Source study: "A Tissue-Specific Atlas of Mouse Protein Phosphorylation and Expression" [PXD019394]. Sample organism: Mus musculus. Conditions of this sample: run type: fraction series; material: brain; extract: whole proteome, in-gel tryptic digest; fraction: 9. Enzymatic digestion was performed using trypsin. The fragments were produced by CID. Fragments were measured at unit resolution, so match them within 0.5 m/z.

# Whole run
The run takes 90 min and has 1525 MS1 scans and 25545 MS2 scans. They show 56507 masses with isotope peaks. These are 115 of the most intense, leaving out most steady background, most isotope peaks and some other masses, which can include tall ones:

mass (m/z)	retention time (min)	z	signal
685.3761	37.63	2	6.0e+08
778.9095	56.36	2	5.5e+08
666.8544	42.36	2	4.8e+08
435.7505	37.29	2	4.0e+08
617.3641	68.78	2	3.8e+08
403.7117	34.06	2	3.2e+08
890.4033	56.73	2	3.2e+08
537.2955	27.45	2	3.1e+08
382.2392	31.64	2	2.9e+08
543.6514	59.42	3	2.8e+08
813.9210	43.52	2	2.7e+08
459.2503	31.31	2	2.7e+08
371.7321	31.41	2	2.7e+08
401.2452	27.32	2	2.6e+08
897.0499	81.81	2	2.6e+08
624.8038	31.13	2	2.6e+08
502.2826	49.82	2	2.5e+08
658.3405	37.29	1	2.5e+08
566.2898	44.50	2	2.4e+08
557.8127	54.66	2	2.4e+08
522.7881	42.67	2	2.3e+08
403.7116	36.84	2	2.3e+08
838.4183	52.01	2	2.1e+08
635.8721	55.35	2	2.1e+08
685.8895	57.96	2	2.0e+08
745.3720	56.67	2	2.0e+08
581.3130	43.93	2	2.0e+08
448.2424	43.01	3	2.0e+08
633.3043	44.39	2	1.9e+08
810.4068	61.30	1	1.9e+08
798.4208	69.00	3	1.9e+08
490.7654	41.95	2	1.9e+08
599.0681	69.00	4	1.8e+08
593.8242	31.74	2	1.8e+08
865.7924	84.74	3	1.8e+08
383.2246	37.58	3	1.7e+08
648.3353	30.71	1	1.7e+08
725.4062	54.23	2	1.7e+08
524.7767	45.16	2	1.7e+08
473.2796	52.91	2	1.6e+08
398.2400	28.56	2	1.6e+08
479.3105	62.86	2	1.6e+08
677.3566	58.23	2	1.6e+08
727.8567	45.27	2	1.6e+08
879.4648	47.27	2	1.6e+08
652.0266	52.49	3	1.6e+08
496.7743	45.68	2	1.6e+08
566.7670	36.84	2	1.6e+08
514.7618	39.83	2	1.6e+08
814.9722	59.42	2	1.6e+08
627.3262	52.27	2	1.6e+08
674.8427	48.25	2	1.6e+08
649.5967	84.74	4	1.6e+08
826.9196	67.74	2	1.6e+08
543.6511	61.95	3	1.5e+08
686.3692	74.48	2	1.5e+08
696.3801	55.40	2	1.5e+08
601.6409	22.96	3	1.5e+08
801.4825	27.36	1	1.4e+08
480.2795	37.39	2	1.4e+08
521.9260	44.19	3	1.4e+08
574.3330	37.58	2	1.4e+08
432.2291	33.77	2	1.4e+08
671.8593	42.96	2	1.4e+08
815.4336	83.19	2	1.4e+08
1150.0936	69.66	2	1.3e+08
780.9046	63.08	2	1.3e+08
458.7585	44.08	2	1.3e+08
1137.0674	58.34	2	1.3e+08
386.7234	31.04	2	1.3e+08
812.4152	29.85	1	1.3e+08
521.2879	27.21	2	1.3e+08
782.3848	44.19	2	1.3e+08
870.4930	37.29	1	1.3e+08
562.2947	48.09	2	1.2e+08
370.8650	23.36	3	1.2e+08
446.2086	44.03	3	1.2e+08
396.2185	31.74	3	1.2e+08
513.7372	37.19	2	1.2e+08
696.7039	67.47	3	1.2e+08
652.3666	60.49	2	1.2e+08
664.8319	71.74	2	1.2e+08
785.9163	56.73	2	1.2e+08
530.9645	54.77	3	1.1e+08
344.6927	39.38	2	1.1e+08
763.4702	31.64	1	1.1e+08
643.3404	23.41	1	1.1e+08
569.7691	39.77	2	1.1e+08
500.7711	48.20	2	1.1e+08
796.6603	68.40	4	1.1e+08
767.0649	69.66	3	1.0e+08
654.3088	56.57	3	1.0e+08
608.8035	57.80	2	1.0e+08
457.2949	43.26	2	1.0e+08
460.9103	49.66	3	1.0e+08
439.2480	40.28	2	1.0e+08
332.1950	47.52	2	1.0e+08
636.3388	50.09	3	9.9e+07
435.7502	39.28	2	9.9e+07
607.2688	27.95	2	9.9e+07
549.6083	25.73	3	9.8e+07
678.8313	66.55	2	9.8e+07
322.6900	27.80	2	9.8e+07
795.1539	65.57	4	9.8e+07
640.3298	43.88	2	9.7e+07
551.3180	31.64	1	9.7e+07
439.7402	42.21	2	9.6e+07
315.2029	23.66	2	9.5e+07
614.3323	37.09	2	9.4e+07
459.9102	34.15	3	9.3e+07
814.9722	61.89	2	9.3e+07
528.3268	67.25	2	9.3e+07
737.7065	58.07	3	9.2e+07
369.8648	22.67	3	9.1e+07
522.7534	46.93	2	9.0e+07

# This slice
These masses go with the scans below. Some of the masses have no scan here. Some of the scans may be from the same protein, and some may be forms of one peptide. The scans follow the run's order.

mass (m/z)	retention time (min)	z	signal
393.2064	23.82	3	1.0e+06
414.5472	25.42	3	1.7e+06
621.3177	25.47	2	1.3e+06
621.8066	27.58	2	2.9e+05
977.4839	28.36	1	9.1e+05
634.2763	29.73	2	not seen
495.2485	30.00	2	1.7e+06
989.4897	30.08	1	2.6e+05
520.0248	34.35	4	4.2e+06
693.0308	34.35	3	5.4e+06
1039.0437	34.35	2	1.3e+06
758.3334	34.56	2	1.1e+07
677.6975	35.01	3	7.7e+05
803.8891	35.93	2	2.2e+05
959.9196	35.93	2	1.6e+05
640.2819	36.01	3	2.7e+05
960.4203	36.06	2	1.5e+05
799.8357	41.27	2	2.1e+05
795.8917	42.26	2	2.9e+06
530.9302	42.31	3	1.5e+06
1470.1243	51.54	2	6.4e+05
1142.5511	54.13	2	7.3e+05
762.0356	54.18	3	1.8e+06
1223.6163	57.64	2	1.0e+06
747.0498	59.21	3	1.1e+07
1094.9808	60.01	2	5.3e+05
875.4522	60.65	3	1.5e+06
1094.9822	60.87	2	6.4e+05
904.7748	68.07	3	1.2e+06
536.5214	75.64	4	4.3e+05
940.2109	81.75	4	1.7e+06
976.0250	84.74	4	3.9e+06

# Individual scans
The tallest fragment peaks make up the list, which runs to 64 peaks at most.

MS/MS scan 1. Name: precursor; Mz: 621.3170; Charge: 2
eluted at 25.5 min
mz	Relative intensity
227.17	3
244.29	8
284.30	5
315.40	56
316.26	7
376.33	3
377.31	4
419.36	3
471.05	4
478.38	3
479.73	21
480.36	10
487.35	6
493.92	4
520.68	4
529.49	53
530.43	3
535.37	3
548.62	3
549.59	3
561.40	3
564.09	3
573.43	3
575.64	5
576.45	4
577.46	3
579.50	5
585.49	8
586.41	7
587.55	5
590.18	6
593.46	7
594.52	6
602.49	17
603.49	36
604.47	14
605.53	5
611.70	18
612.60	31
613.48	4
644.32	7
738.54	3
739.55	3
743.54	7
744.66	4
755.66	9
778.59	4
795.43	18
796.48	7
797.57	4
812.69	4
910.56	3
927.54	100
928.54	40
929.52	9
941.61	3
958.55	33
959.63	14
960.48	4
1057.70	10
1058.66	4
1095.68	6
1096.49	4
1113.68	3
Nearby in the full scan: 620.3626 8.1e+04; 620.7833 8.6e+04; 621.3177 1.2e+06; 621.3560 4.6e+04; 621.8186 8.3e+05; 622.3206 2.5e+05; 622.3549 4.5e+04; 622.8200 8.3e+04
Interpreted peaks: {"315.40": "y3 +PAK", "487.35": "y5 +GD", "795.43": "y8 +GNH", "958.55": "y9 +Y", "479.73": "y9 2+", "1057.70": "y10 +V", "529.49": "y10 2+", "284.30": "b3 +ALV", "755.66": "b7", "812.69": "b8 +G", "927.54": "b9 +D", "1095.68": "b11 +PA", "941.61": "y9-NH3", "910.56": "b9-NH3", "419.36": "a4", "612.60": "precursor-H2O 2+", "796.48": "y8 isotope", "928.54": "b9 isotope", "959.63": "y9 isotope", "1058.66": "y10 isotope", "1096.49": "b11 isotope"}
Likeliest peptide: ALVYGNHGDPAK
Assignment confidence: firm, 99%

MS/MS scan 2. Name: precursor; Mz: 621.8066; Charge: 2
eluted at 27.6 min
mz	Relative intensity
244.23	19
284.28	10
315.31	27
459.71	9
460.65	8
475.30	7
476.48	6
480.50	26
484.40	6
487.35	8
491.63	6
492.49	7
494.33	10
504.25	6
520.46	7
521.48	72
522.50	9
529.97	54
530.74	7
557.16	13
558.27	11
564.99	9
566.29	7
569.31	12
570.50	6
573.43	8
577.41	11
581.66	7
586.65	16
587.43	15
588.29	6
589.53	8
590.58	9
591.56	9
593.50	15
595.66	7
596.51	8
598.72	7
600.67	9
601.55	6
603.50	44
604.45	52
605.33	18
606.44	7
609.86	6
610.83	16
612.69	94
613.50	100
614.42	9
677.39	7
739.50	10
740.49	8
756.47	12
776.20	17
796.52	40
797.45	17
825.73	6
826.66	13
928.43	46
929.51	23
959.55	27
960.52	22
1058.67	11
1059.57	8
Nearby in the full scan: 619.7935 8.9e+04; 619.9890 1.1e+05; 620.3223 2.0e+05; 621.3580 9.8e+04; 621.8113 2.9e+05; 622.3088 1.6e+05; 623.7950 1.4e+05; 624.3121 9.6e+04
Relative to scan 1, this peptide measures about 0.98 Da heavier. Recurring here: that scan's b3, y3, y5 and y10 2+.
Interpreted peaks: {"315.31": "y3 +PAK", "487.35": "y5 +GD", "739.50": "y7 +N[+0.9840]H", "796.52": "y8 +G", "959.55": "y9 +Y", "480.50": "y9 2+", "1058.67": "y10 +V", "529.97": "y10 2+", "586.65": "y11 2+ +L", "284.28": "b3 +ALV", "756.47": "b7", "928.43": "b9 +GD", "612.69": "precursor-H2O 2+", "797.45": "y8 isotope", "929.51": "b9 isotope", "960.52": "y9 isotope", "1059.57": "y10 isotope"}
Likeliest peptide: ALVYGN[+0.9840]HGDPAK
Assignment confidence: firm, 98%

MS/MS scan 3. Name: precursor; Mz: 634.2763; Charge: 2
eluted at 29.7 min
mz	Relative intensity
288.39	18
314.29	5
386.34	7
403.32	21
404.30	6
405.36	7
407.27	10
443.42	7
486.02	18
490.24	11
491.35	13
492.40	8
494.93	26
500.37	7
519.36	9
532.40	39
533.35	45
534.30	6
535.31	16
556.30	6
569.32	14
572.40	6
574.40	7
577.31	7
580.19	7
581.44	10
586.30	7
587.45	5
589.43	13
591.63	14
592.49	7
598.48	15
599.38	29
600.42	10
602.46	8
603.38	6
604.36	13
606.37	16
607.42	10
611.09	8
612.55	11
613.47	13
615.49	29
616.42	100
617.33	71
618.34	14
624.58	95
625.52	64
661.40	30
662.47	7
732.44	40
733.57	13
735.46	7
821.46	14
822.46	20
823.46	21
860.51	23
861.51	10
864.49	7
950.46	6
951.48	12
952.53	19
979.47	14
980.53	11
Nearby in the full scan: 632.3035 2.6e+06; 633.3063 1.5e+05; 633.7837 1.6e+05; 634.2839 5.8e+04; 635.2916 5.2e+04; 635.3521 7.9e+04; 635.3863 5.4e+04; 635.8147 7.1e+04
Interpreted peaks: {"288.39": "y2 +LR", "403.32": "y3 +D", "532.40": "y4 +E", "661.40": "y5 +E", "732.44": "y6 +A", "860.51": "y7 +Q", "494.93": "y8 2+ +Q", "407.27": "b3 +YDQ", "535.31": "b4 +Q", "606.37": "b5 +A", "735.46": "b6 +E", "864.49": "b7 +E", "979.47": "b8 +D", "386.34": "y3-NH3", "951.48": "a8", "624.58": "precursor-H2O 2+", "404.30": "y3 isotope", "662.47": "y5 isotope", "733.57": "y6 isotope", "861.51": "y7 isotope"}
Likeliest peptide: YDQQAEEDLR as its M+1 isotope
Assignment confidence: fair, 70%
Competing matches: YDQQ[+0.9840]AEEDLR (speculative, 15%); YDQ[+0.9840]QAEEDLR (speculative, 5%)

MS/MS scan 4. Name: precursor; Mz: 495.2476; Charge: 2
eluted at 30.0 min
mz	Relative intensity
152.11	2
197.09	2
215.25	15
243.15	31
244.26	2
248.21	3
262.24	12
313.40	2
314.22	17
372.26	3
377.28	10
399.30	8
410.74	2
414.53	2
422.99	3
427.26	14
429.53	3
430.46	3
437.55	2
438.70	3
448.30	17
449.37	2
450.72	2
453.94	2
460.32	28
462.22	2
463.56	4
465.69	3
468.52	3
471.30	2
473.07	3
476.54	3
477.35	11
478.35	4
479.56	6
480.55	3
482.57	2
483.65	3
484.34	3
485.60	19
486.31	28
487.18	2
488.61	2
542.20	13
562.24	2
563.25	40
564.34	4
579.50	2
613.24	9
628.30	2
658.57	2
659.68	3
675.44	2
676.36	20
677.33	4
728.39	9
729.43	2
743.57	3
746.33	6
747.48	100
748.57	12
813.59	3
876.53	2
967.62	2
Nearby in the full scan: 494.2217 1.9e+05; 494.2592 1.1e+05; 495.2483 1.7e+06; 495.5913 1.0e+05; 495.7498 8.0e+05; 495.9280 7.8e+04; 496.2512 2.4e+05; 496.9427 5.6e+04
Interpreted peaks: {"262.24": "y2 +SR", "377.28": "y3 +D", "563.25": "y5 +SV", "747.48": "y7 +SP", "243.15": "b2 +EL", "427.26": "b4 +SP", "613.24": "b6 +SV", "728.39": "b7 +D", "215.25": "a2", "399.30": "a4", "486.31": "precursor-H2O 2+", "564.34": "y5 isotope", "748.57": "y7 isotope"}
Likeliest peptide: ELSPSVDSR
Assignment confidence: good, 95%

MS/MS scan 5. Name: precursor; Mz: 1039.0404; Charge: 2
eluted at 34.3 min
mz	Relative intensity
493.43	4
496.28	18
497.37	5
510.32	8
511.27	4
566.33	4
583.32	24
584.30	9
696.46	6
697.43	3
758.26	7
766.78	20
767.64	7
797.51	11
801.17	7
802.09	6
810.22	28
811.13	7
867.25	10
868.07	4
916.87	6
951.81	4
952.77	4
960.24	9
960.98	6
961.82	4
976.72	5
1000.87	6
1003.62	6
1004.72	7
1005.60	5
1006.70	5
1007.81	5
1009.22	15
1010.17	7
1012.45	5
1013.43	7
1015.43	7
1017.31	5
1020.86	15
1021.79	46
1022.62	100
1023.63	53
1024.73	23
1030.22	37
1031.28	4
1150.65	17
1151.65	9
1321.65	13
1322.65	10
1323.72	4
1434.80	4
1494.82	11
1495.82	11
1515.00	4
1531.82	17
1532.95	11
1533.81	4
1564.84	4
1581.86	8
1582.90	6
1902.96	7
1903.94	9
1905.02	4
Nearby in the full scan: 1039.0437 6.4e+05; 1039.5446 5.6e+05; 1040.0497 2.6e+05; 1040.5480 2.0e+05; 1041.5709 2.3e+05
Interpreted peaks: {"496.28": "y4", "583.32": "y5 +S", "696.46": "y6 +L", "797.51": "y7 +T", "1022.62": "y9 +PQ", "1150.65": "y10 +K", "1321.65": "y12 +GN", "1434.80": "y13 +L", "1531.82": "y14 +P", "766.78": "y14 2+", "810.22": "y15 2+ +S", "867.25": "y16 2+ +N", "960.24": "y18 2+ +SV", "1003.62": "y19 2+ +S", "1494.82": "b15", "1581.86": "b16 +S", "1902.96": "b19 +PSH", "566.33": "y5-NH3", "1564.84": "b16-NH3", "1030.22": "precursor-H2O 2+", "497.37": "y4 isotope", "584.30": "y5 isotope", "1023.63": "y9 isotope", "1151.65": "y10 isotope", "1322.65": "y12 isotope", "1495.82": "b15 isotope", "1532.95": "y14 isotope", "1582.90": "b16 isotope", "1903.94": "b19 isotope"}
Likeliest peptide: ASSVNSPLGNKPQTLSPSHR
Assignment confidence: firm, 99%

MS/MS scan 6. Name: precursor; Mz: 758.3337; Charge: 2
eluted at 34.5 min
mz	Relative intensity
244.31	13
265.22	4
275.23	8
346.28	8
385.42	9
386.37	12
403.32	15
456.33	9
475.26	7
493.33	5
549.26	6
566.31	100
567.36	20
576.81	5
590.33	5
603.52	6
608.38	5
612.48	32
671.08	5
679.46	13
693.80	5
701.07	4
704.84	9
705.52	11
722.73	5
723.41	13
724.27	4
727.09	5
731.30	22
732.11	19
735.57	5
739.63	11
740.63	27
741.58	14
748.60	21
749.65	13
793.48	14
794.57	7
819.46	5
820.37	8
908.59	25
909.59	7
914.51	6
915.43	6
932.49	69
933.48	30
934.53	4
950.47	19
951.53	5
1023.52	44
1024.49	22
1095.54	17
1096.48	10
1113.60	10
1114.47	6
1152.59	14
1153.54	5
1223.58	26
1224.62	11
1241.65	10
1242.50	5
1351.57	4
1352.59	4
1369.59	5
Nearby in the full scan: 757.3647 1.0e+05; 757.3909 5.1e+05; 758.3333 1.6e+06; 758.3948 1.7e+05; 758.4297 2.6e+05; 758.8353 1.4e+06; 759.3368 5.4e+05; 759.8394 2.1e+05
Interpreted peaks: {"275.23": "y2 +QK", "403.32": "y3 +Q", "566.31": "y4 +Y", "679.46": "y5 +I", "793.48": "y6 +N", "908.59": "y7 +D", "1023.52": "y8 +D", "1152.59": "y9 +E", "576.81": "y9 2+", "612.48": "y10 2+ +A", "693.80": "y11 2+ +Y", "493.33": "b4", "608.38": "b5 +D", "723.41": "b6 +D", "950.47": "b8 +NI", "1113.60": "b9 +Y", "1241.65": "b10 +Q", "1369.59": "b11 +Q", "386.37": "y3-NH3", "549.26": "y4-NH3", "346.28": "b3-H2O", "475.26": "b4-H2O", "590.33": "b5-H2O", "819.46": "b7-H2O", "820.37": "b7-NH3", "932.49": "b8-H2O", "1095.54": "b9-H2O", "1351.57": "b11-H2O", "265.22": "a2", "1223.58": "y10 or b10-H2O", "567.36": "y4 isotope", "724.27": "b6 isotope", "794.57": "y6 isotope", "909.59": "y7 isotope", "933.48": "b8-H2O isotope", "951.53": "b8 isotope", "1024.49": "y8 isotope", "1114.47": "b9 isotope", "1153.54": "y9 isotope", "1242.50": "b10 isotope"}
Likeliest peptide: EYAEDDNIYQQK
Assignment confidence: firm, 99%

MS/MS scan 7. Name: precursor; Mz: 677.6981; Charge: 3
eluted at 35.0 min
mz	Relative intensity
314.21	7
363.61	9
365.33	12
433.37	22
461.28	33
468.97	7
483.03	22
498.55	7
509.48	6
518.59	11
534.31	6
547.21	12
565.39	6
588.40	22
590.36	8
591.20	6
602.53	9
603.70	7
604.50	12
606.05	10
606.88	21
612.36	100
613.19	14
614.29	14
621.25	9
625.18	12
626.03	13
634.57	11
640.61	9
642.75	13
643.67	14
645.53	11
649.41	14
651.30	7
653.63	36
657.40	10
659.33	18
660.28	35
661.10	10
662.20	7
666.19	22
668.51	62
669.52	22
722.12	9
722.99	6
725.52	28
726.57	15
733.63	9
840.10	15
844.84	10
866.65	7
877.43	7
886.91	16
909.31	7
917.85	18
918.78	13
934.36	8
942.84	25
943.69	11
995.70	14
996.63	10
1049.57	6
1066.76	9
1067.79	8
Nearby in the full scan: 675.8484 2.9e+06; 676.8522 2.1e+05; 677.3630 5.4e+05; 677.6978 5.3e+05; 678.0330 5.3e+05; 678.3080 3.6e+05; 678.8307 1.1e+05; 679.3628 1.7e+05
Interpreted peaks: {"866.65": "y7", "612.36": "b7", "725.52": "b8 +L", "995.70": "b11 +GRG", "498.55": "b11 2+", "1066.76": "b12 +A", "1049.57": "b12-NH3", "613.19": "b7 isotope", "726.57": "b8 isotope", "996.63": "b11 isotope", "1067.79": "b12 isotope"}
Likeliest peptide: GPSEGPSLGRGAVRNPPLNR
Assignment confidence: tentative, 50%
Competing matches: TLVFEQRKSDGVHTISIT (speculative, 5%)
More than one sequence is compatible with the scan.

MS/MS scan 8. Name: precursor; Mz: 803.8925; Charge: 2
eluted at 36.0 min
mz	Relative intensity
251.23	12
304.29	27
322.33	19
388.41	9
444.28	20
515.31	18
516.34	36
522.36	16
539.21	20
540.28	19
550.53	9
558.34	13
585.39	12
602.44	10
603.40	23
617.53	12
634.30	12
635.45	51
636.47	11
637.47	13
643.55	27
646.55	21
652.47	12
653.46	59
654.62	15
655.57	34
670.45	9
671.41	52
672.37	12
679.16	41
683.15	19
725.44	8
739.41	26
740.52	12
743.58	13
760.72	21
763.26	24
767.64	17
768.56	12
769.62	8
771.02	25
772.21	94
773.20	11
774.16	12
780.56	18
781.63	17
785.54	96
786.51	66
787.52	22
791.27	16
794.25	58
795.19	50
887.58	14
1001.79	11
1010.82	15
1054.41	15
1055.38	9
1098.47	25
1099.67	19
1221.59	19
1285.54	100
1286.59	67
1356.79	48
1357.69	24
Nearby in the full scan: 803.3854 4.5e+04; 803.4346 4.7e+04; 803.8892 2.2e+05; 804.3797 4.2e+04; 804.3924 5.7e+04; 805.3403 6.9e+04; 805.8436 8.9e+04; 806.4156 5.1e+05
Interpreted peaks: {"743.58": "y7", "1285.54": "y13", "643.55": "y13 2+", "1356.79": "y14 +A", "679.16": "y14 2+", "251.23": "b2 +HL", "322.33": "b3 +A", "634.30": "b7", "304.29": "b3-H2O", "515.31": "b6-H2O", "1286.59": "y13 isotope", "1357.69": "y14 isotope"}
Likeliest peptide: HLAPGGTMVTYGGM[+15.9949]AK
Assignment confidence: tentative, 50%
Competing matches: HLAPGGTM[+15.9949]VTYGGMAK (tentative, 40%)
Positional isomers that this scan does not fully resolve.

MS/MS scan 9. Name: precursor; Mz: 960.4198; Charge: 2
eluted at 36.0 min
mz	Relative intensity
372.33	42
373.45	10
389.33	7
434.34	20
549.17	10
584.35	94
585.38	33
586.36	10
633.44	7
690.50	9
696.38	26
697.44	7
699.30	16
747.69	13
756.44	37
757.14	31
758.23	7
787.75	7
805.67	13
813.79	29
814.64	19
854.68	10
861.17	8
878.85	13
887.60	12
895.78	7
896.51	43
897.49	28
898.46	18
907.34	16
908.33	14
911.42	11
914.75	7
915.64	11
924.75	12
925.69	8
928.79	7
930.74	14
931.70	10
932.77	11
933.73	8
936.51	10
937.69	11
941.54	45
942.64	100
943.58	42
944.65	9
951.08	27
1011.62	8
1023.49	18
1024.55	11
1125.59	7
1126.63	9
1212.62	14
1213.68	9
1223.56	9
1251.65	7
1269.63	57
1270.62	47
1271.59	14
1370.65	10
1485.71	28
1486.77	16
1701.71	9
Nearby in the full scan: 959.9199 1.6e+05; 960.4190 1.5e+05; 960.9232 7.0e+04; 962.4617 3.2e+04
Interpreted peaks: {"434.34": "y4", "696.38": "y6 +FD", "896.51": "y8 +SI", "1011.62": "y9 +D", "1125.59": "y10 +N", "1212.62": "y11 +S", "1269.63": "y12 +G", "699.30": "y13 2+ +K", "756.44": "y14 2+ +N", "1023.49": "b9", "1223.56": "b11 +SI", "1370.65": "b12 +F", "1485.71": "b13 +D", "1701.71": "b15 +SE", "1251.65": "y12-H2O", "633.44": "b5-NH3", "690.50": "y13-H2O 2+ or b6-NH3", "951.08": "precursor-H2O 2+", "697.44": "y6 isotope", "897.49": "y8 isotope", "1024.55": "b9 isotope", "1213.68": "y11 isotope", "1270.62": "y12 isotope", "1486.77": "b13 isotope"}
Likeliest peptide: YEDNKGSNDSIFDSEAK as its M+1 isotope
Assignment confidence: firm, 99%

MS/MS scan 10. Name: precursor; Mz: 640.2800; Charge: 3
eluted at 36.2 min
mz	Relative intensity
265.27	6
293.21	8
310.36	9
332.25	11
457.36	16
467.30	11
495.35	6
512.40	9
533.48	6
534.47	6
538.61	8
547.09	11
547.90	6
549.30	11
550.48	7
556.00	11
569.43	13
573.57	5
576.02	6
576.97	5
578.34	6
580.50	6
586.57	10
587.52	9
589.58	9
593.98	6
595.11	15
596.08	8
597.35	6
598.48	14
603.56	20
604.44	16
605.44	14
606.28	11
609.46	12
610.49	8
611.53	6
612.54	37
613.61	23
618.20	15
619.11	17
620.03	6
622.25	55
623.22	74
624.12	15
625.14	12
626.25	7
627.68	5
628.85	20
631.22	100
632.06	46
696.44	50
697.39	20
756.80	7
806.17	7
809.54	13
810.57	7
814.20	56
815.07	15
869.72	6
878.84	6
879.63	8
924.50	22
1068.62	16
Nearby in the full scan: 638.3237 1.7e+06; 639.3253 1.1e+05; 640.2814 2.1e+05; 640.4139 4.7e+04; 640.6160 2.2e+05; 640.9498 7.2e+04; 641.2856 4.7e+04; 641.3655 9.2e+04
Interpreted peaks: {"549.30": "y5", "696.44": "y6 +F", "809.54": "y7 +I", "814.20": "y15 2+", "293.21": "b2 +YE", "512.40": "b9 2+", "556.00": "b10 2+ +S", "612.54": "b11 2+ +I", "622.25": "a5", "697.39": "y6 isotope", "810.57": "y7 isotope"}
Likeliest peptide: YEDNKGSNDSIFDSEAK
Assignment confidence: firm, 99%

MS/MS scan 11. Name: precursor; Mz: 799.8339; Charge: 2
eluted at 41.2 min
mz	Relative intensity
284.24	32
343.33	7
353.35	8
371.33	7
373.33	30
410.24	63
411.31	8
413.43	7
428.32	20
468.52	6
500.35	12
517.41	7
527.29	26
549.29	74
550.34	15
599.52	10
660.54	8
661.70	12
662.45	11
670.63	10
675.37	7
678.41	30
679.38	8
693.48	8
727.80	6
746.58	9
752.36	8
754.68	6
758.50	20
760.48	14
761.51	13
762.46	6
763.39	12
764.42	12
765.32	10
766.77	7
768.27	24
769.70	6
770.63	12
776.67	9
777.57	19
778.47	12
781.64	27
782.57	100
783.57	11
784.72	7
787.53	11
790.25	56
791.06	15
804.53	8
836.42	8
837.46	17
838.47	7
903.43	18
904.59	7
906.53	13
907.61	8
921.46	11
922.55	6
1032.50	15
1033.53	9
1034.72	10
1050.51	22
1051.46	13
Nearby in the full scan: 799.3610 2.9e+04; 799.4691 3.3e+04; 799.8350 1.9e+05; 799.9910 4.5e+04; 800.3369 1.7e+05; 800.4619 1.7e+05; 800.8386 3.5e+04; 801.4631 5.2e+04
Interpreted peaks: {"549.29": "y4", "678.41": "y5 +E", "777.57": "y6 +V", "906.53": "y7 +E", "693.48": "b5", "921.46": "b7 +EV", "1050.51": "b8 +E", "760.48": "y6-NH3", "675.37": "b5-H2O", "804.53": "b6-H2O", "903.43": "b7-H2O", "1032.50": "b8-H2O", "550.34": "y4 isotope", "679.38": "y5 isotope", "778.47": "y6 isotope", "907.61": "y7 isotope", "922.55": "b7 isotope", "1051.46": "b8 isotope"}
Likeliest peptide: EFC[+57.0215]QQEVEPMC[+71.0371]K
Assignment confidence: fair, 70%

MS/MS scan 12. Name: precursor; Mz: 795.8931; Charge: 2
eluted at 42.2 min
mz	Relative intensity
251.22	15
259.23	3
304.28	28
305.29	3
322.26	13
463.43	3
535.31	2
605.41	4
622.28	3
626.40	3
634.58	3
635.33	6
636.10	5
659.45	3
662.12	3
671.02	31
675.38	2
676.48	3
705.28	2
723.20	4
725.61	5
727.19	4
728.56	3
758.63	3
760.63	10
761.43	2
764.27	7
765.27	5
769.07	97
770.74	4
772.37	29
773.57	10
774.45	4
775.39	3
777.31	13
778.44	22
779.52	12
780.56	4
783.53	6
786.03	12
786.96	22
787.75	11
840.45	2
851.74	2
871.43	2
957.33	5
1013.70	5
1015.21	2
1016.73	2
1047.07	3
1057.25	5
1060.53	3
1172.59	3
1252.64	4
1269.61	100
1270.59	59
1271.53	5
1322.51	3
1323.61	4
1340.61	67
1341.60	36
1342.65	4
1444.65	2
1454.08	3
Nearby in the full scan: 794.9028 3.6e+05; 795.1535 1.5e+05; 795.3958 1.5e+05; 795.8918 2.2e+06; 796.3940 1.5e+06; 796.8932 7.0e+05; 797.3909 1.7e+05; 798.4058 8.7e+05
Interpreted peaks: {"957.33": "y9", "1172.59": "y12 +GGT", "1269.61": "y13 +P", "635.33": "y13 2+", "1340.61": "y14 +A", "671.02": "y14 2+", "251.22": "b2 +HL", "322.26": "b3 +A", "1444.65": "b15", "1252.64": "y13-NH3", "1322.51": "y14-H2O", "1323.61": "y14-NH3", "304.28": "b3-H2O", "786.96": "precursor-H2O 2+", "1270.59": "y13 isotope", "1341.60": "y14 isotope"}
Likeliest peptide: HLAPGGTMVTYGGMAK
Assignment confidence: firm, 99%

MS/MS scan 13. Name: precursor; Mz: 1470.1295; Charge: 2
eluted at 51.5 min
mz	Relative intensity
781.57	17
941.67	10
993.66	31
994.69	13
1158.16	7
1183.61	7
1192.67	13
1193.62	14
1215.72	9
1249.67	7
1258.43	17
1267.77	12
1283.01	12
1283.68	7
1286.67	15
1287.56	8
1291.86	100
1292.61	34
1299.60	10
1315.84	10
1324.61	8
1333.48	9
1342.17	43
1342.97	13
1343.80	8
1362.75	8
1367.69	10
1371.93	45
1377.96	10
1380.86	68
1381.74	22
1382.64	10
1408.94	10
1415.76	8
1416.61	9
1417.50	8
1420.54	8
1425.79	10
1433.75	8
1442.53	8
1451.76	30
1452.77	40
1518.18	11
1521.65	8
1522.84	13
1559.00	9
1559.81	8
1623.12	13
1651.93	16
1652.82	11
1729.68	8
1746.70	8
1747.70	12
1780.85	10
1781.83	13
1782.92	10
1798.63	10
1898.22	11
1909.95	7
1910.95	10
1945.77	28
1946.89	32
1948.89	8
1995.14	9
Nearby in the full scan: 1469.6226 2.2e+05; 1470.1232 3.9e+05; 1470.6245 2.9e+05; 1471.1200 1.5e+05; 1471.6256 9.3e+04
Interpreted peaks: {"1287.56": "y11", "1416.61": "y12 +E", "1746.70": "y16", "1945.77": "y19 +GAA", "1291.86": "y25 2+", "1342.17": "y26 2+ +T", "1377.96": "y27 2+ +A", "781.57": "b8", "993.66": "b10 +PD", "1192.67": "b13 +GAA", "1249.67": "b14 +G", "1451.76": "b16 +MA", "1522.84": "b17 +A", "1651.93": "b18 +E", "1780.85": "b19 +E", "1909.95": "b20 +E", "1362.75": "b15-H2O", "1433.75": "b16-H2O", "1380.86": "b15 or b28 2+", "994.69": "b10 isotope", "1417.50": "y12 isotope", "1652.82": "b18 isotope", "1781.83": "b19 isotope", "1910.95": "b20 isotope", "1946.89": "y19 isotope"}
Likeliest peptide: SPATPQAKPDGAAGMAAEEEEDEYSGGLC[+57.0215] as its M+1 isotope
Assignment confidence: firm, 99%

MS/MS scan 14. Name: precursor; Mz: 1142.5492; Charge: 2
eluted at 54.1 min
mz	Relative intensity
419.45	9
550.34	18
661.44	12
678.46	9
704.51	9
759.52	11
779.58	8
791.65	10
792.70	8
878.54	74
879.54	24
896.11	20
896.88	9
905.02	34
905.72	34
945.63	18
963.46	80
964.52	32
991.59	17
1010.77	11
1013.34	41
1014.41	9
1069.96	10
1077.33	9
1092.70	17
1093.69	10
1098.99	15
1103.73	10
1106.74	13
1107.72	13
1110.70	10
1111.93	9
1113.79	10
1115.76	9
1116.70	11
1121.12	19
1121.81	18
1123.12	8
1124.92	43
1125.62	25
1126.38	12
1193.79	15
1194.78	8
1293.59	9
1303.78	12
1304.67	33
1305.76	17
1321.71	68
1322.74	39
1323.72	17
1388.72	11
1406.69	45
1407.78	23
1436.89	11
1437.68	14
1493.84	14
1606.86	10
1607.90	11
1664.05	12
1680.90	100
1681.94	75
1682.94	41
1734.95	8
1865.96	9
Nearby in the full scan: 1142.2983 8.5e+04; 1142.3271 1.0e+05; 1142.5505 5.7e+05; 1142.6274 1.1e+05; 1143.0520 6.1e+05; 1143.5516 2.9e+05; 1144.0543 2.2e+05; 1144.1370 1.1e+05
Interpreted peaks: {"550.34": "y5", "678.46": "y6 +Q", "878.54": "y8 +SL", "991.59": "y9 +I", "1092.70": "y10 +T", "1193.79": "y11 +T", "1321.71": "y12 +Q", "1436.89": "y13 +D", "1680.90": "y15 +PF", "905.02": "y16 2+ +K", "1013.34": "y18 2+ +TD", "1077.33": "y19 2+ +Q", "963.46": "b8", "1293.59": "b11 +QTT", "1406.69": "b12 +I", "1493.84": "b13 +S", "1606.86": "b14 +L", "1734.95": "b15 +Q", "1865.96": "b16 +M", "1303.78": "y12-H2O", "1304.67": "y12-NH3", "1388.72": "b12-H2O", "661.44": "y12 2+ or y6-NH3", "879.54": "y8 isotope", "964.52": "b8 isotope", "1093.69": "y10 isotope", "1194.78": "y11 isotope", "1305.76": "y12-NH3 isotope", "1322.74": "y12 isotope", "1407.78": "b12 isotope", "1607.90": "b14 isotope", "1681.94": "y15 isotope"}
Likeliest peptide: MQTDKPFDQTTISLQMGTNK
Assignment confidence: firm, 99%

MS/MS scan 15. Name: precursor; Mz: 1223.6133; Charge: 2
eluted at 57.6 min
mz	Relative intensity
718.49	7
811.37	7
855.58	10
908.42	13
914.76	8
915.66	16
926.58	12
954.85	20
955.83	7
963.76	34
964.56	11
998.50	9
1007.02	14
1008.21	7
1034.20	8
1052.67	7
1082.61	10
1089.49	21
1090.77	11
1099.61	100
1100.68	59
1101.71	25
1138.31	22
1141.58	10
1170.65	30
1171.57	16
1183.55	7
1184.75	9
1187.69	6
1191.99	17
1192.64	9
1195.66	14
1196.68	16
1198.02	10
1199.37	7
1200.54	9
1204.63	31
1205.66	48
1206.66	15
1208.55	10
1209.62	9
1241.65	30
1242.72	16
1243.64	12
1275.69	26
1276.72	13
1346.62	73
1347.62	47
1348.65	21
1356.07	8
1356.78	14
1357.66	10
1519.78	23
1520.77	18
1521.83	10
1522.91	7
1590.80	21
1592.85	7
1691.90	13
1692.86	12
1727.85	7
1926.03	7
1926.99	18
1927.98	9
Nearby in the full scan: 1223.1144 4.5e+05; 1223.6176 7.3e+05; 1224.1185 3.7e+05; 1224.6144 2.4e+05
Interpreted peaks: {"718.49": "y6", "1099.61": "y10", "1170.65": "y11 +A", "1241.65": "y12 +A", "1356.78": "y13 +D", "1519.78": "y14 +Y", "1590.80": "y15 +A", "1691.90": "y16 +T", "1926.03": "y18 +PH", "963.76": "y18 2+", "1007.02": "y19 2+ +S", "1138.31": "y21 2+ +VY", "926.58": "b9", "1089.49": "b10 +Y", "1204.63": "b11 +D", "1275.69": "b12 +A", "1346.62": "b13 +A", "1727.85": "b17", "1082.61": "y10-NH3", "908.42": "b9-H2O", "1100.68": "y10 isotope", "1171.57": "y11 isotope", "1242.72": "y12 isotope", "1276.72": "b12 isotope", "1347.62": "b13 isotope", "1357.66": "y13 isotope", "1520.77": "y14 isotope", "1692.86": "y16 isotope"}
Likeliest peptide: VAVYSPHTAYDAAPQGVNSWLAK as its M+1 isotope
Assignment confidence: firm, 99%

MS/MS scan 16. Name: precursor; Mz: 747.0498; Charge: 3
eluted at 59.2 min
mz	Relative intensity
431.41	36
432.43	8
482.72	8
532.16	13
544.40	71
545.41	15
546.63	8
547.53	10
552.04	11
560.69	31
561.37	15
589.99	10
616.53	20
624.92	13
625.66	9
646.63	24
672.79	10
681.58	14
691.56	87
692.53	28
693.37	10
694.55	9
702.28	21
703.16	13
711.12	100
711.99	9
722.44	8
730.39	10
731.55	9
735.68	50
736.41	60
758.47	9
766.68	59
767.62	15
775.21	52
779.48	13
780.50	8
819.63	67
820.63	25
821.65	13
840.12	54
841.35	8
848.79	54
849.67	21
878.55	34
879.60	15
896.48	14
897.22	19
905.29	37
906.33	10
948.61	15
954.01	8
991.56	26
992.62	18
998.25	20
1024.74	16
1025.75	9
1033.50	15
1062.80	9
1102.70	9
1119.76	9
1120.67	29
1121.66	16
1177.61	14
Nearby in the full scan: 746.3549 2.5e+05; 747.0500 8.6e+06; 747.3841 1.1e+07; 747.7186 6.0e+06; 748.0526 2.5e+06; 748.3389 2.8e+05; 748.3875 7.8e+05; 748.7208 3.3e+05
Interpreted peaks: none made
Likeliest peptide: unassigned

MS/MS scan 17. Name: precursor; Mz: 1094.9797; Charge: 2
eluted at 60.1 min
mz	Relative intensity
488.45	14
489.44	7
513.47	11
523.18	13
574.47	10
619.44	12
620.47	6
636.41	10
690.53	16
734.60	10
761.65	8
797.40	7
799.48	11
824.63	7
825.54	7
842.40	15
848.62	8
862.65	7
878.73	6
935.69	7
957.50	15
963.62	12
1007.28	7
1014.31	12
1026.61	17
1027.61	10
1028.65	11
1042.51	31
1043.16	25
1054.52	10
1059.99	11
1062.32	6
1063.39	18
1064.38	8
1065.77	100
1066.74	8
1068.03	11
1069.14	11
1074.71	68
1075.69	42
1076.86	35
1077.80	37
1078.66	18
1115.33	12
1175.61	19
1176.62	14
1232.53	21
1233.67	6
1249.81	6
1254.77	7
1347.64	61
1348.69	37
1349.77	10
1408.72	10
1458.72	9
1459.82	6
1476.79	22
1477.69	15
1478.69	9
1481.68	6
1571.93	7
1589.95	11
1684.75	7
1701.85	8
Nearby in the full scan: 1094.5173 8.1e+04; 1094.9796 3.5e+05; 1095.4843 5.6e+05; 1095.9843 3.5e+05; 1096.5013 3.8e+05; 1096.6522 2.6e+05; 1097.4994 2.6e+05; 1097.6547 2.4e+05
Interpreted peaks: {"488.45": "y4", "619.44": "y5 +M", "690.53": "y6 +A", "761.65": "y7 +A", "862.65": "y8 +T", "1074.71": "y10 +PD", "1175.61": "y11 +T", "1232.53": "y12 +G", "1347.64": "y13 +N[+0.9840]", "1476.79": "y14 +E", "1589.95": "y15 +L", "842.40": "b7", "957.50": "b8 +N[+0.9840]", "1014.31": "b9 +G", "1115.33": "b10 +T", "1701.85": "b16", "1458.72": "y14-H2O", "1571.93": "y15-H2O", "824.63": "b7-H2O", "1481.68": "b14-H2O", "1684.75": "b16-NH3", "620.47": "y5 isotope", "1075.69": "y10 isotope", "1176.62": "y11 isotope", "1233.67": "y12 isotope", "1348.69": "y13 isotope", "1477.69": "y14 isotope"}
Likeliest peptide: ASM[+15.9949]MYLEN[+0.9840]GTPDTAAMALER
Assignment confidence: tentative, 55%
Competing matches: ASMM[+15.9949]YLEN[+0.9840]GTPDTAAMALER (tentative, 45%)
Positional isomers that this scan does not fully resolve.

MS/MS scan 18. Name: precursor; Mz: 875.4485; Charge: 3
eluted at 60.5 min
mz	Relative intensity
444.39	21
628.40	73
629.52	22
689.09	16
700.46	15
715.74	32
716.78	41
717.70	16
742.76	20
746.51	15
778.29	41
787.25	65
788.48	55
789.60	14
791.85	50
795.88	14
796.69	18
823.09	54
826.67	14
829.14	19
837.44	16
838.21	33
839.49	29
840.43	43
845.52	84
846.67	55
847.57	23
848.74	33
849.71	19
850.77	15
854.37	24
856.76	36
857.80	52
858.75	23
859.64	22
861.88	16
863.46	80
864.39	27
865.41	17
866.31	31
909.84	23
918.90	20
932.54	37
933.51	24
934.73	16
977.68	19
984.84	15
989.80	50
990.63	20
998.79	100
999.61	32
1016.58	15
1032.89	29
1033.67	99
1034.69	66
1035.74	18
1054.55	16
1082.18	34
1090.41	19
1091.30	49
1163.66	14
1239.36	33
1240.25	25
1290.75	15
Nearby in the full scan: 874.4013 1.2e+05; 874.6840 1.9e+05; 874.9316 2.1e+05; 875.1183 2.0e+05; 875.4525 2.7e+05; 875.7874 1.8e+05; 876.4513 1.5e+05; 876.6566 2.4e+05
Interpreted peaks: {"444.39": "y4", "628.40": "y6 +PS", "788.48": "y7 +C[+57.0215]", "845.52": "y8 +G", "932.54": "y9 +S", "1033.67": "y10 +T", "1290.75": "y13 +GTV", "746.51": "b15 2+", "795.88": "b16 2+ +V", "918.90": "b19 2+ +TSG", "998.79": "b20 2+ +C[+57.0215]", "1239.36": "b25 2+", "1016.58": "y10-NH3", "629.52": "y6 isotope", "789.60": "y7 isotope", "933.51": "y9 isotope", "1034.69": "y10 isotope"}
Likeliest peptide: AHSPILNTEGTVIGTVTSGC[+57.0215]PSPSLK as its M+1 isotope
Assignment confidence: tentative, 60%
Competing matches: AHSPILN[+0.9840]TEGTVIGTVTSGC[+57.0215]PSPSLK (speculative, 20%)
A deamidated peptide is hard to tell from a heavier isotope of the unmodified one.

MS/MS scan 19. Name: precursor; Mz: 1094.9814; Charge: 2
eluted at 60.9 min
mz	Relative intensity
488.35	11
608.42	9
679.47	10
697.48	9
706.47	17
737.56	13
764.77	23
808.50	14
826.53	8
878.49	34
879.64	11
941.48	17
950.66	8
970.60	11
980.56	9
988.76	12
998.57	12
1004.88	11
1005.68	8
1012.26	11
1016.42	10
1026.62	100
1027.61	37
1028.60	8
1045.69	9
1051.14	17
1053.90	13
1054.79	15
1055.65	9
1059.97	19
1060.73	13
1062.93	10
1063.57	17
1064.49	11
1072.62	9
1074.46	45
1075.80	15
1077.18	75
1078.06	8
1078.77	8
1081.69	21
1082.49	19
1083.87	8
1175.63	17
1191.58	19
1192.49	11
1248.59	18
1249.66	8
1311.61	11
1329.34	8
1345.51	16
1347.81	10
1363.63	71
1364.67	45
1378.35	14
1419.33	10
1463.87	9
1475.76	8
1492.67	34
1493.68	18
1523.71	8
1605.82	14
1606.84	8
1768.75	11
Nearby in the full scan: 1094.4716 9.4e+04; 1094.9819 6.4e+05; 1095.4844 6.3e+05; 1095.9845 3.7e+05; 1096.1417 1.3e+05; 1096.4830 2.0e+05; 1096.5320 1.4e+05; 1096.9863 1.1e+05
Interpreted peaks: {"488.35": "y4", "706.47": "y6 +AM[+15.9949]", "878.49": "y8 +TA", "1191.58": "y11 +TPD", "1248.59": "y12 +G", "1363.63": "y13 +N[+0.9840]", "1492.67": "y14 +E", "1605.82": "y15 +L", "1768.75": "y16 +Y", "950.66": "y17 2+ +M", "697.48": "b6", "941.48": "b8 +EN[+0.9840]", "998.57": "b9 +G", "1311.61": "b12 +TPD", "1475.76": "y14-NH3", "679.47": "b6-H2O", "808.50": "b7-H2O", "980.56": "b9-H2O", "879.64": "y8 isotope", "1192.49": "y11 isotope", "1249.66": "y12 isotope", "1364.67": "y13 isotope", "1493.68": "y14 isotope", "1606.84": "y15 isotope"}
Likeliest peptide: ASMMYLEN[+0.9840]GTPDTAAM[+15.9949]ALER
Assignment confidence: firm, 99%

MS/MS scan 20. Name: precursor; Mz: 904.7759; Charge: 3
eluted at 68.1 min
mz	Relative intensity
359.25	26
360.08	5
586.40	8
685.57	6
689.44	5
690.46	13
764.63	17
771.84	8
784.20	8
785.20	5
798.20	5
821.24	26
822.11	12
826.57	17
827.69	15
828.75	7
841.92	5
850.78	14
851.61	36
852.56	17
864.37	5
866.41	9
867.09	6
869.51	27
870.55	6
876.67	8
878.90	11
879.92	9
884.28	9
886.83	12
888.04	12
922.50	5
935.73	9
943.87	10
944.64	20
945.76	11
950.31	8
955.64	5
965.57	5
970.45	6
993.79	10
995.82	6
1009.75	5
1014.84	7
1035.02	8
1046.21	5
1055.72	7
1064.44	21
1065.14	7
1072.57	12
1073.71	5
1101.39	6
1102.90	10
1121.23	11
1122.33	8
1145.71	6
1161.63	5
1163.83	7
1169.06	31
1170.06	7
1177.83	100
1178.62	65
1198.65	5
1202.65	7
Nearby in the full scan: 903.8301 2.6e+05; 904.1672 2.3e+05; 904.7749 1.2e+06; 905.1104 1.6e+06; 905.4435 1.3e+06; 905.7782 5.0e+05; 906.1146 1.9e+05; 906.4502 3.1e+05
Interpreted peaks: {"359.25": "y3 +PSR", "685.57": "y6 +VNI", "1072.57": "y9 +EEE", "867.09": "y14 2+", "993.79": "y17 2+ +VPG", "826.57": "b7", "771.84": "b13 2+", "821.24": "b14 2+ +V", "950.31": "b16 2+ +EE", "1064.44": "b18 2+ +EV", "1121.23": "b19 2+ +N", "1177.83": "b20 2+ +I", "1169.06": "b20-H2O 2+ or b20-NH3 2+", "360.08": "y3 isotope", "1073.71": "y9 isotope"}
Likeliest peptide: ELSIHFVPGC[+57.0215]C[+57.0215]QLVEEEVNIPSR
Assignment confidence: firm, 99%

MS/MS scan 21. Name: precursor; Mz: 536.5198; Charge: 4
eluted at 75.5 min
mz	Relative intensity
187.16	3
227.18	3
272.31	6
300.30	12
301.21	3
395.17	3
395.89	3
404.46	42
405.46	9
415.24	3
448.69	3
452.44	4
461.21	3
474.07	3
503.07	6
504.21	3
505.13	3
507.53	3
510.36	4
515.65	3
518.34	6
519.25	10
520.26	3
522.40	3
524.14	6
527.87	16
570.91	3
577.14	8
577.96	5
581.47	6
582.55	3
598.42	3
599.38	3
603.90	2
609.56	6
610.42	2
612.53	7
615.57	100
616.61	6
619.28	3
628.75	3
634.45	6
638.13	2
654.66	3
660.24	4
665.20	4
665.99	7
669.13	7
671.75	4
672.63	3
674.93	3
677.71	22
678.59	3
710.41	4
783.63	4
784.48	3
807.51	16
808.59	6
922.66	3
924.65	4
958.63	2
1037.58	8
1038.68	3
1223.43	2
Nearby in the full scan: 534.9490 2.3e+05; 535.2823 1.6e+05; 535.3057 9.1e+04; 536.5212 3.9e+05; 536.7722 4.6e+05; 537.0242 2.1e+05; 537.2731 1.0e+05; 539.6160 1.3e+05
Interpreted peaks: {"452.44": "y4", "581.47": "y5 +E", "710.41": "y6 +E", "807.51": "y7 +P", "404.46": "y7 2+", "783.63": "y13 2+", "922.66": "y15 2+ +DY", "615.57": "y15 3+", "677.71": "y16 3+ +W", "300.30": "b2 +LW", "415.24": "b3 +D", "612.53": "b9 2+", "669.13": "b10 2+ +I", "272.31": "a2", "808.59": "y7 isotope"}
Likeliest peptide: LWDYFFHTLIPEEAHPK
Assignment confidence: firm, 99%

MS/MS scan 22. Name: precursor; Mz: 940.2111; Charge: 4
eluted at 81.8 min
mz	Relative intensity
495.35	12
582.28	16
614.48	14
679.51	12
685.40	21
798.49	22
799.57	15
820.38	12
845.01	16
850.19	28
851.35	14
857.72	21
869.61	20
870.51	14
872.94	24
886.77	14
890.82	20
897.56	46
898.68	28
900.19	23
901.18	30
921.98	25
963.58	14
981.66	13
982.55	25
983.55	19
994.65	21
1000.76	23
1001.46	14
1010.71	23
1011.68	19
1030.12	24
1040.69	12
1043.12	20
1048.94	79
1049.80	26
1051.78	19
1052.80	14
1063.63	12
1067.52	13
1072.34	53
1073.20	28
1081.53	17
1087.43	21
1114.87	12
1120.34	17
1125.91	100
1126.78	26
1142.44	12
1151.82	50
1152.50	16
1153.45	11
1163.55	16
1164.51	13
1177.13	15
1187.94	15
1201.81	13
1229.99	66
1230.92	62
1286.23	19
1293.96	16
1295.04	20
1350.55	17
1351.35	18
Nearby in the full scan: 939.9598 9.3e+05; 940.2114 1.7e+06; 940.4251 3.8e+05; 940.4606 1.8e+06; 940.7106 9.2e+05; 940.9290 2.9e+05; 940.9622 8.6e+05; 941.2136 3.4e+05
Interpreted peaks: {"1051.78": "y19 2+", "1229.99": "y23 2+", "1293.96": "y24 2+ +Q", "1048.94": "y31 3+", "1072.34": "y32 3+ +A", "1125.91": "y33 3+ +C[+57.0215]", "614.48": "b6", "685.40": "y7-H2O", "1151.82": "y21 2+ or b34 3+"}
Likeliest peptide: VVALC[+57.0215]AGSGGSVLQGVEADLYLTGEMSHHDVLDAASK as its M+1 isotope
Assignment confidence: speculative, 35%
Competing matches: VVALC[+57.0215]AGSGGSVLQ[+0.9840]GVEADLYLTGEMSHHDVLDAASK (speculative, 10%)
A deamidated peptide is hard to tell from a heavier isotope of the unmodified one.

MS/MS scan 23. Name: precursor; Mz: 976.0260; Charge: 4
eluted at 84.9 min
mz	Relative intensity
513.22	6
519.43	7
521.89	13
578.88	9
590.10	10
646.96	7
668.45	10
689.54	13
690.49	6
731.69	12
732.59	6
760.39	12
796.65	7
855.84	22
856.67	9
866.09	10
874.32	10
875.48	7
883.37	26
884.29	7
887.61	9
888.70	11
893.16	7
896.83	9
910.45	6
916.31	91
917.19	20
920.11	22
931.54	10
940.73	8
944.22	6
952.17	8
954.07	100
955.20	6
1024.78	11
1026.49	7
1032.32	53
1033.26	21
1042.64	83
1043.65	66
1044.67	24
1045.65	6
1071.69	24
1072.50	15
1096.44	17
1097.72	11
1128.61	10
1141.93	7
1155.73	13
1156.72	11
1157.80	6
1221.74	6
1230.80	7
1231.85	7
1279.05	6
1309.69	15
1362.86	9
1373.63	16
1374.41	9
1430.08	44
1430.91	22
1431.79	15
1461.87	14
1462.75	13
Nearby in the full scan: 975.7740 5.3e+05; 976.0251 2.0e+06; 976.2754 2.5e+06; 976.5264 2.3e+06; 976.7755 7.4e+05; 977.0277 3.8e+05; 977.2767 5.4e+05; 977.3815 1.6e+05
Interpreted peaks: {"519.43": "y4", "689.54": "y6 +GL", "760.39": "y7 +A", "874.32": "y8 +N", "1042.64": "y10 +PA", "521.89": "y10 2+", "1155.73": "y11 +I", "796.65": "b9", "940.73": "b21 2+", "1032.32": "b23 2+ +AL", "1373.63": "b29 2+", "1430.08": "b30 2+ +I", "931.54": "b21-H2O 2+", "690.49": "y6 isotope", "875.48": "y8 isotope", "1043.65": "y10 isotope", "1156.72": "y11 isotope"}
Likeliest peptide: LPAVGGN[+0.9840]EGVGQVIAVGSSVSALKPGDWVIPANAGLGTWR
Assignment confidence: speculative, 30%
Competing matches: LPAVGGNEGVGQVIAVGSSVSALKPGDWVIPAN[+0.9840]AGLGTWR (speculative, 15%); LPAVGGNEGVGQVIAVGSSVSALKPGDWVIPANAGLGTWR as its M+1 isotope (speculative, 15%); LPAVGGNEGVGQ[+0.9840]VIAVGSSVSALKPGDWVIPANAGLGTWR (speculative, 10%)

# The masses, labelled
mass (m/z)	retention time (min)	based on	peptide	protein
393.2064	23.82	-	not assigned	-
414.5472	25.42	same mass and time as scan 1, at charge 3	ALVYGNHGDPAK	Mecr
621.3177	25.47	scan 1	ALVYGNHGDPAK	Mecr
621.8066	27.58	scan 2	ALVYGN[+0.9840]HGDPAK	Mecr
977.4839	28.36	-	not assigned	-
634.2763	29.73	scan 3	YDQQAEEDLR as its M+1 isotope (modification uncertain)	Cnn3
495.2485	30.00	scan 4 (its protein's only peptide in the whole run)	ELSPSVDSR	Mos (rests on one peptide)
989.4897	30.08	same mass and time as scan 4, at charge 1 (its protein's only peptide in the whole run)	ELSPSVDSR	Mos (rests on one peptide)
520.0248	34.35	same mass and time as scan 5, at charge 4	ASSVNSPLGNKPQTLSPSHR	Zc2hc1a
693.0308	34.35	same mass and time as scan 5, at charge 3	ASSVNSPLGNKPQTLSPSHR	Zc2hc1a
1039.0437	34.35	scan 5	ASSVNSPLGNKPQTLSPSHR	Zc2hc1a
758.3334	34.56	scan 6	EYAEDDNIYQQK	Otub1
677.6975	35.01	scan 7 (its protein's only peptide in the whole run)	GPSEGPSLGRGAVRNPPLNR (uncertain)	Aff1, if the peptide is right (rests on one peptide)
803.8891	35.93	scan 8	HLAPGGTMVTYGGM[+15.9949]AK (site uncertain)	Mecr
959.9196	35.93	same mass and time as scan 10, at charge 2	YEDNKGSNDSIFDSEAK	Pitpnc1
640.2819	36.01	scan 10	YEDNKGSNDSIFDSEAK	Pitpnc1
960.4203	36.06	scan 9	YEDNKGSNDSIFDSEAK as its M+1 isotope	Pitpnc1
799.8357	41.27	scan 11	EFC[+57.0215]QQEVEPMC[+71.0371]K (uncertain)	Otub1, if the peptide is right
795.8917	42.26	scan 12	HLAPGGTMVTYGGMAK	Mecr
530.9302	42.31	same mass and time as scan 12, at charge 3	HLAPGGTMVTYGGMAK	Mecr
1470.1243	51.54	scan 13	SPATPQAKPDGAAGMAAEEEEDEYSGGLC[+57.0215] as its M+1 isotope	Napg
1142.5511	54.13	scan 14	MQTDKPFDQTTISLQMGTNK	Cnn3
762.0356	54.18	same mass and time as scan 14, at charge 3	MQTDKPFDQTTISLQMGTNK	Cnn3
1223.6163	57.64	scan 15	VAVYSPHTAYDAAPQGVNSWLAK as its M+1 isotope	Nif3l1
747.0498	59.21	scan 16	not assigned	-
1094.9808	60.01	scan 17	ASM[+15.9949]MYLEN[+0.9840]GTPDTAAMALER (site uncertain)	Napg
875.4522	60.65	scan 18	AHSPILNTEGTVIGTVTSGC[+57.0215]PSPSLK as its M+1 isotope (uncertain)	Amt, if the peptide is right
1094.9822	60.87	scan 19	ASMMYLEN[+0.9840]GTPDTAAM[+15.9949]ALER	Napg
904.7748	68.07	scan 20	ELSIHFVPGC[+57.0215]C[+57.0215]QLVEEEVNIPSR	Mat2b
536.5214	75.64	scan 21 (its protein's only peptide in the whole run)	LWDYFFHTLIPEEAHPK	Fa2h (rests on one peptide)
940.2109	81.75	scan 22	VVALC[+57.0215]AGSGGSVLQGVEADLYLTGEMSHHDVLDAASK as its M+1 isotope (only a guess)	Nif3l1, if the peptide is right
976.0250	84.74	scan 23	LPAVGGN[+0.9840]EGVGQVIAVGSSVSALKPGDWVIPANAGLGTWR (only a guess)	Mecr, if the peptide is right

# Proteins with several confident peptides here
- Scans 1, 2, 8 and 12: 2 peptides of Enoyl-[acyl-carrier-protein] reductase, mitochondrial (Mecr, Q9DCS3). These scans cover residues 45-56 and 275-290 of its 373 residues. Scan 23 may belong here too.
- Scans 3 and 14: 2 peptides of Calponin-3 (Cnn3, Q9DAW9). These scans cover residues 24-33 and 193-212 of its 330 residues.
- Scans 13, 17 and 19: 2 peptides of Gamma-soluble NSF attachment protein (Napg, Q9CWZ7). These scans cover residues 101-120 and 284-312 of its 312 residues.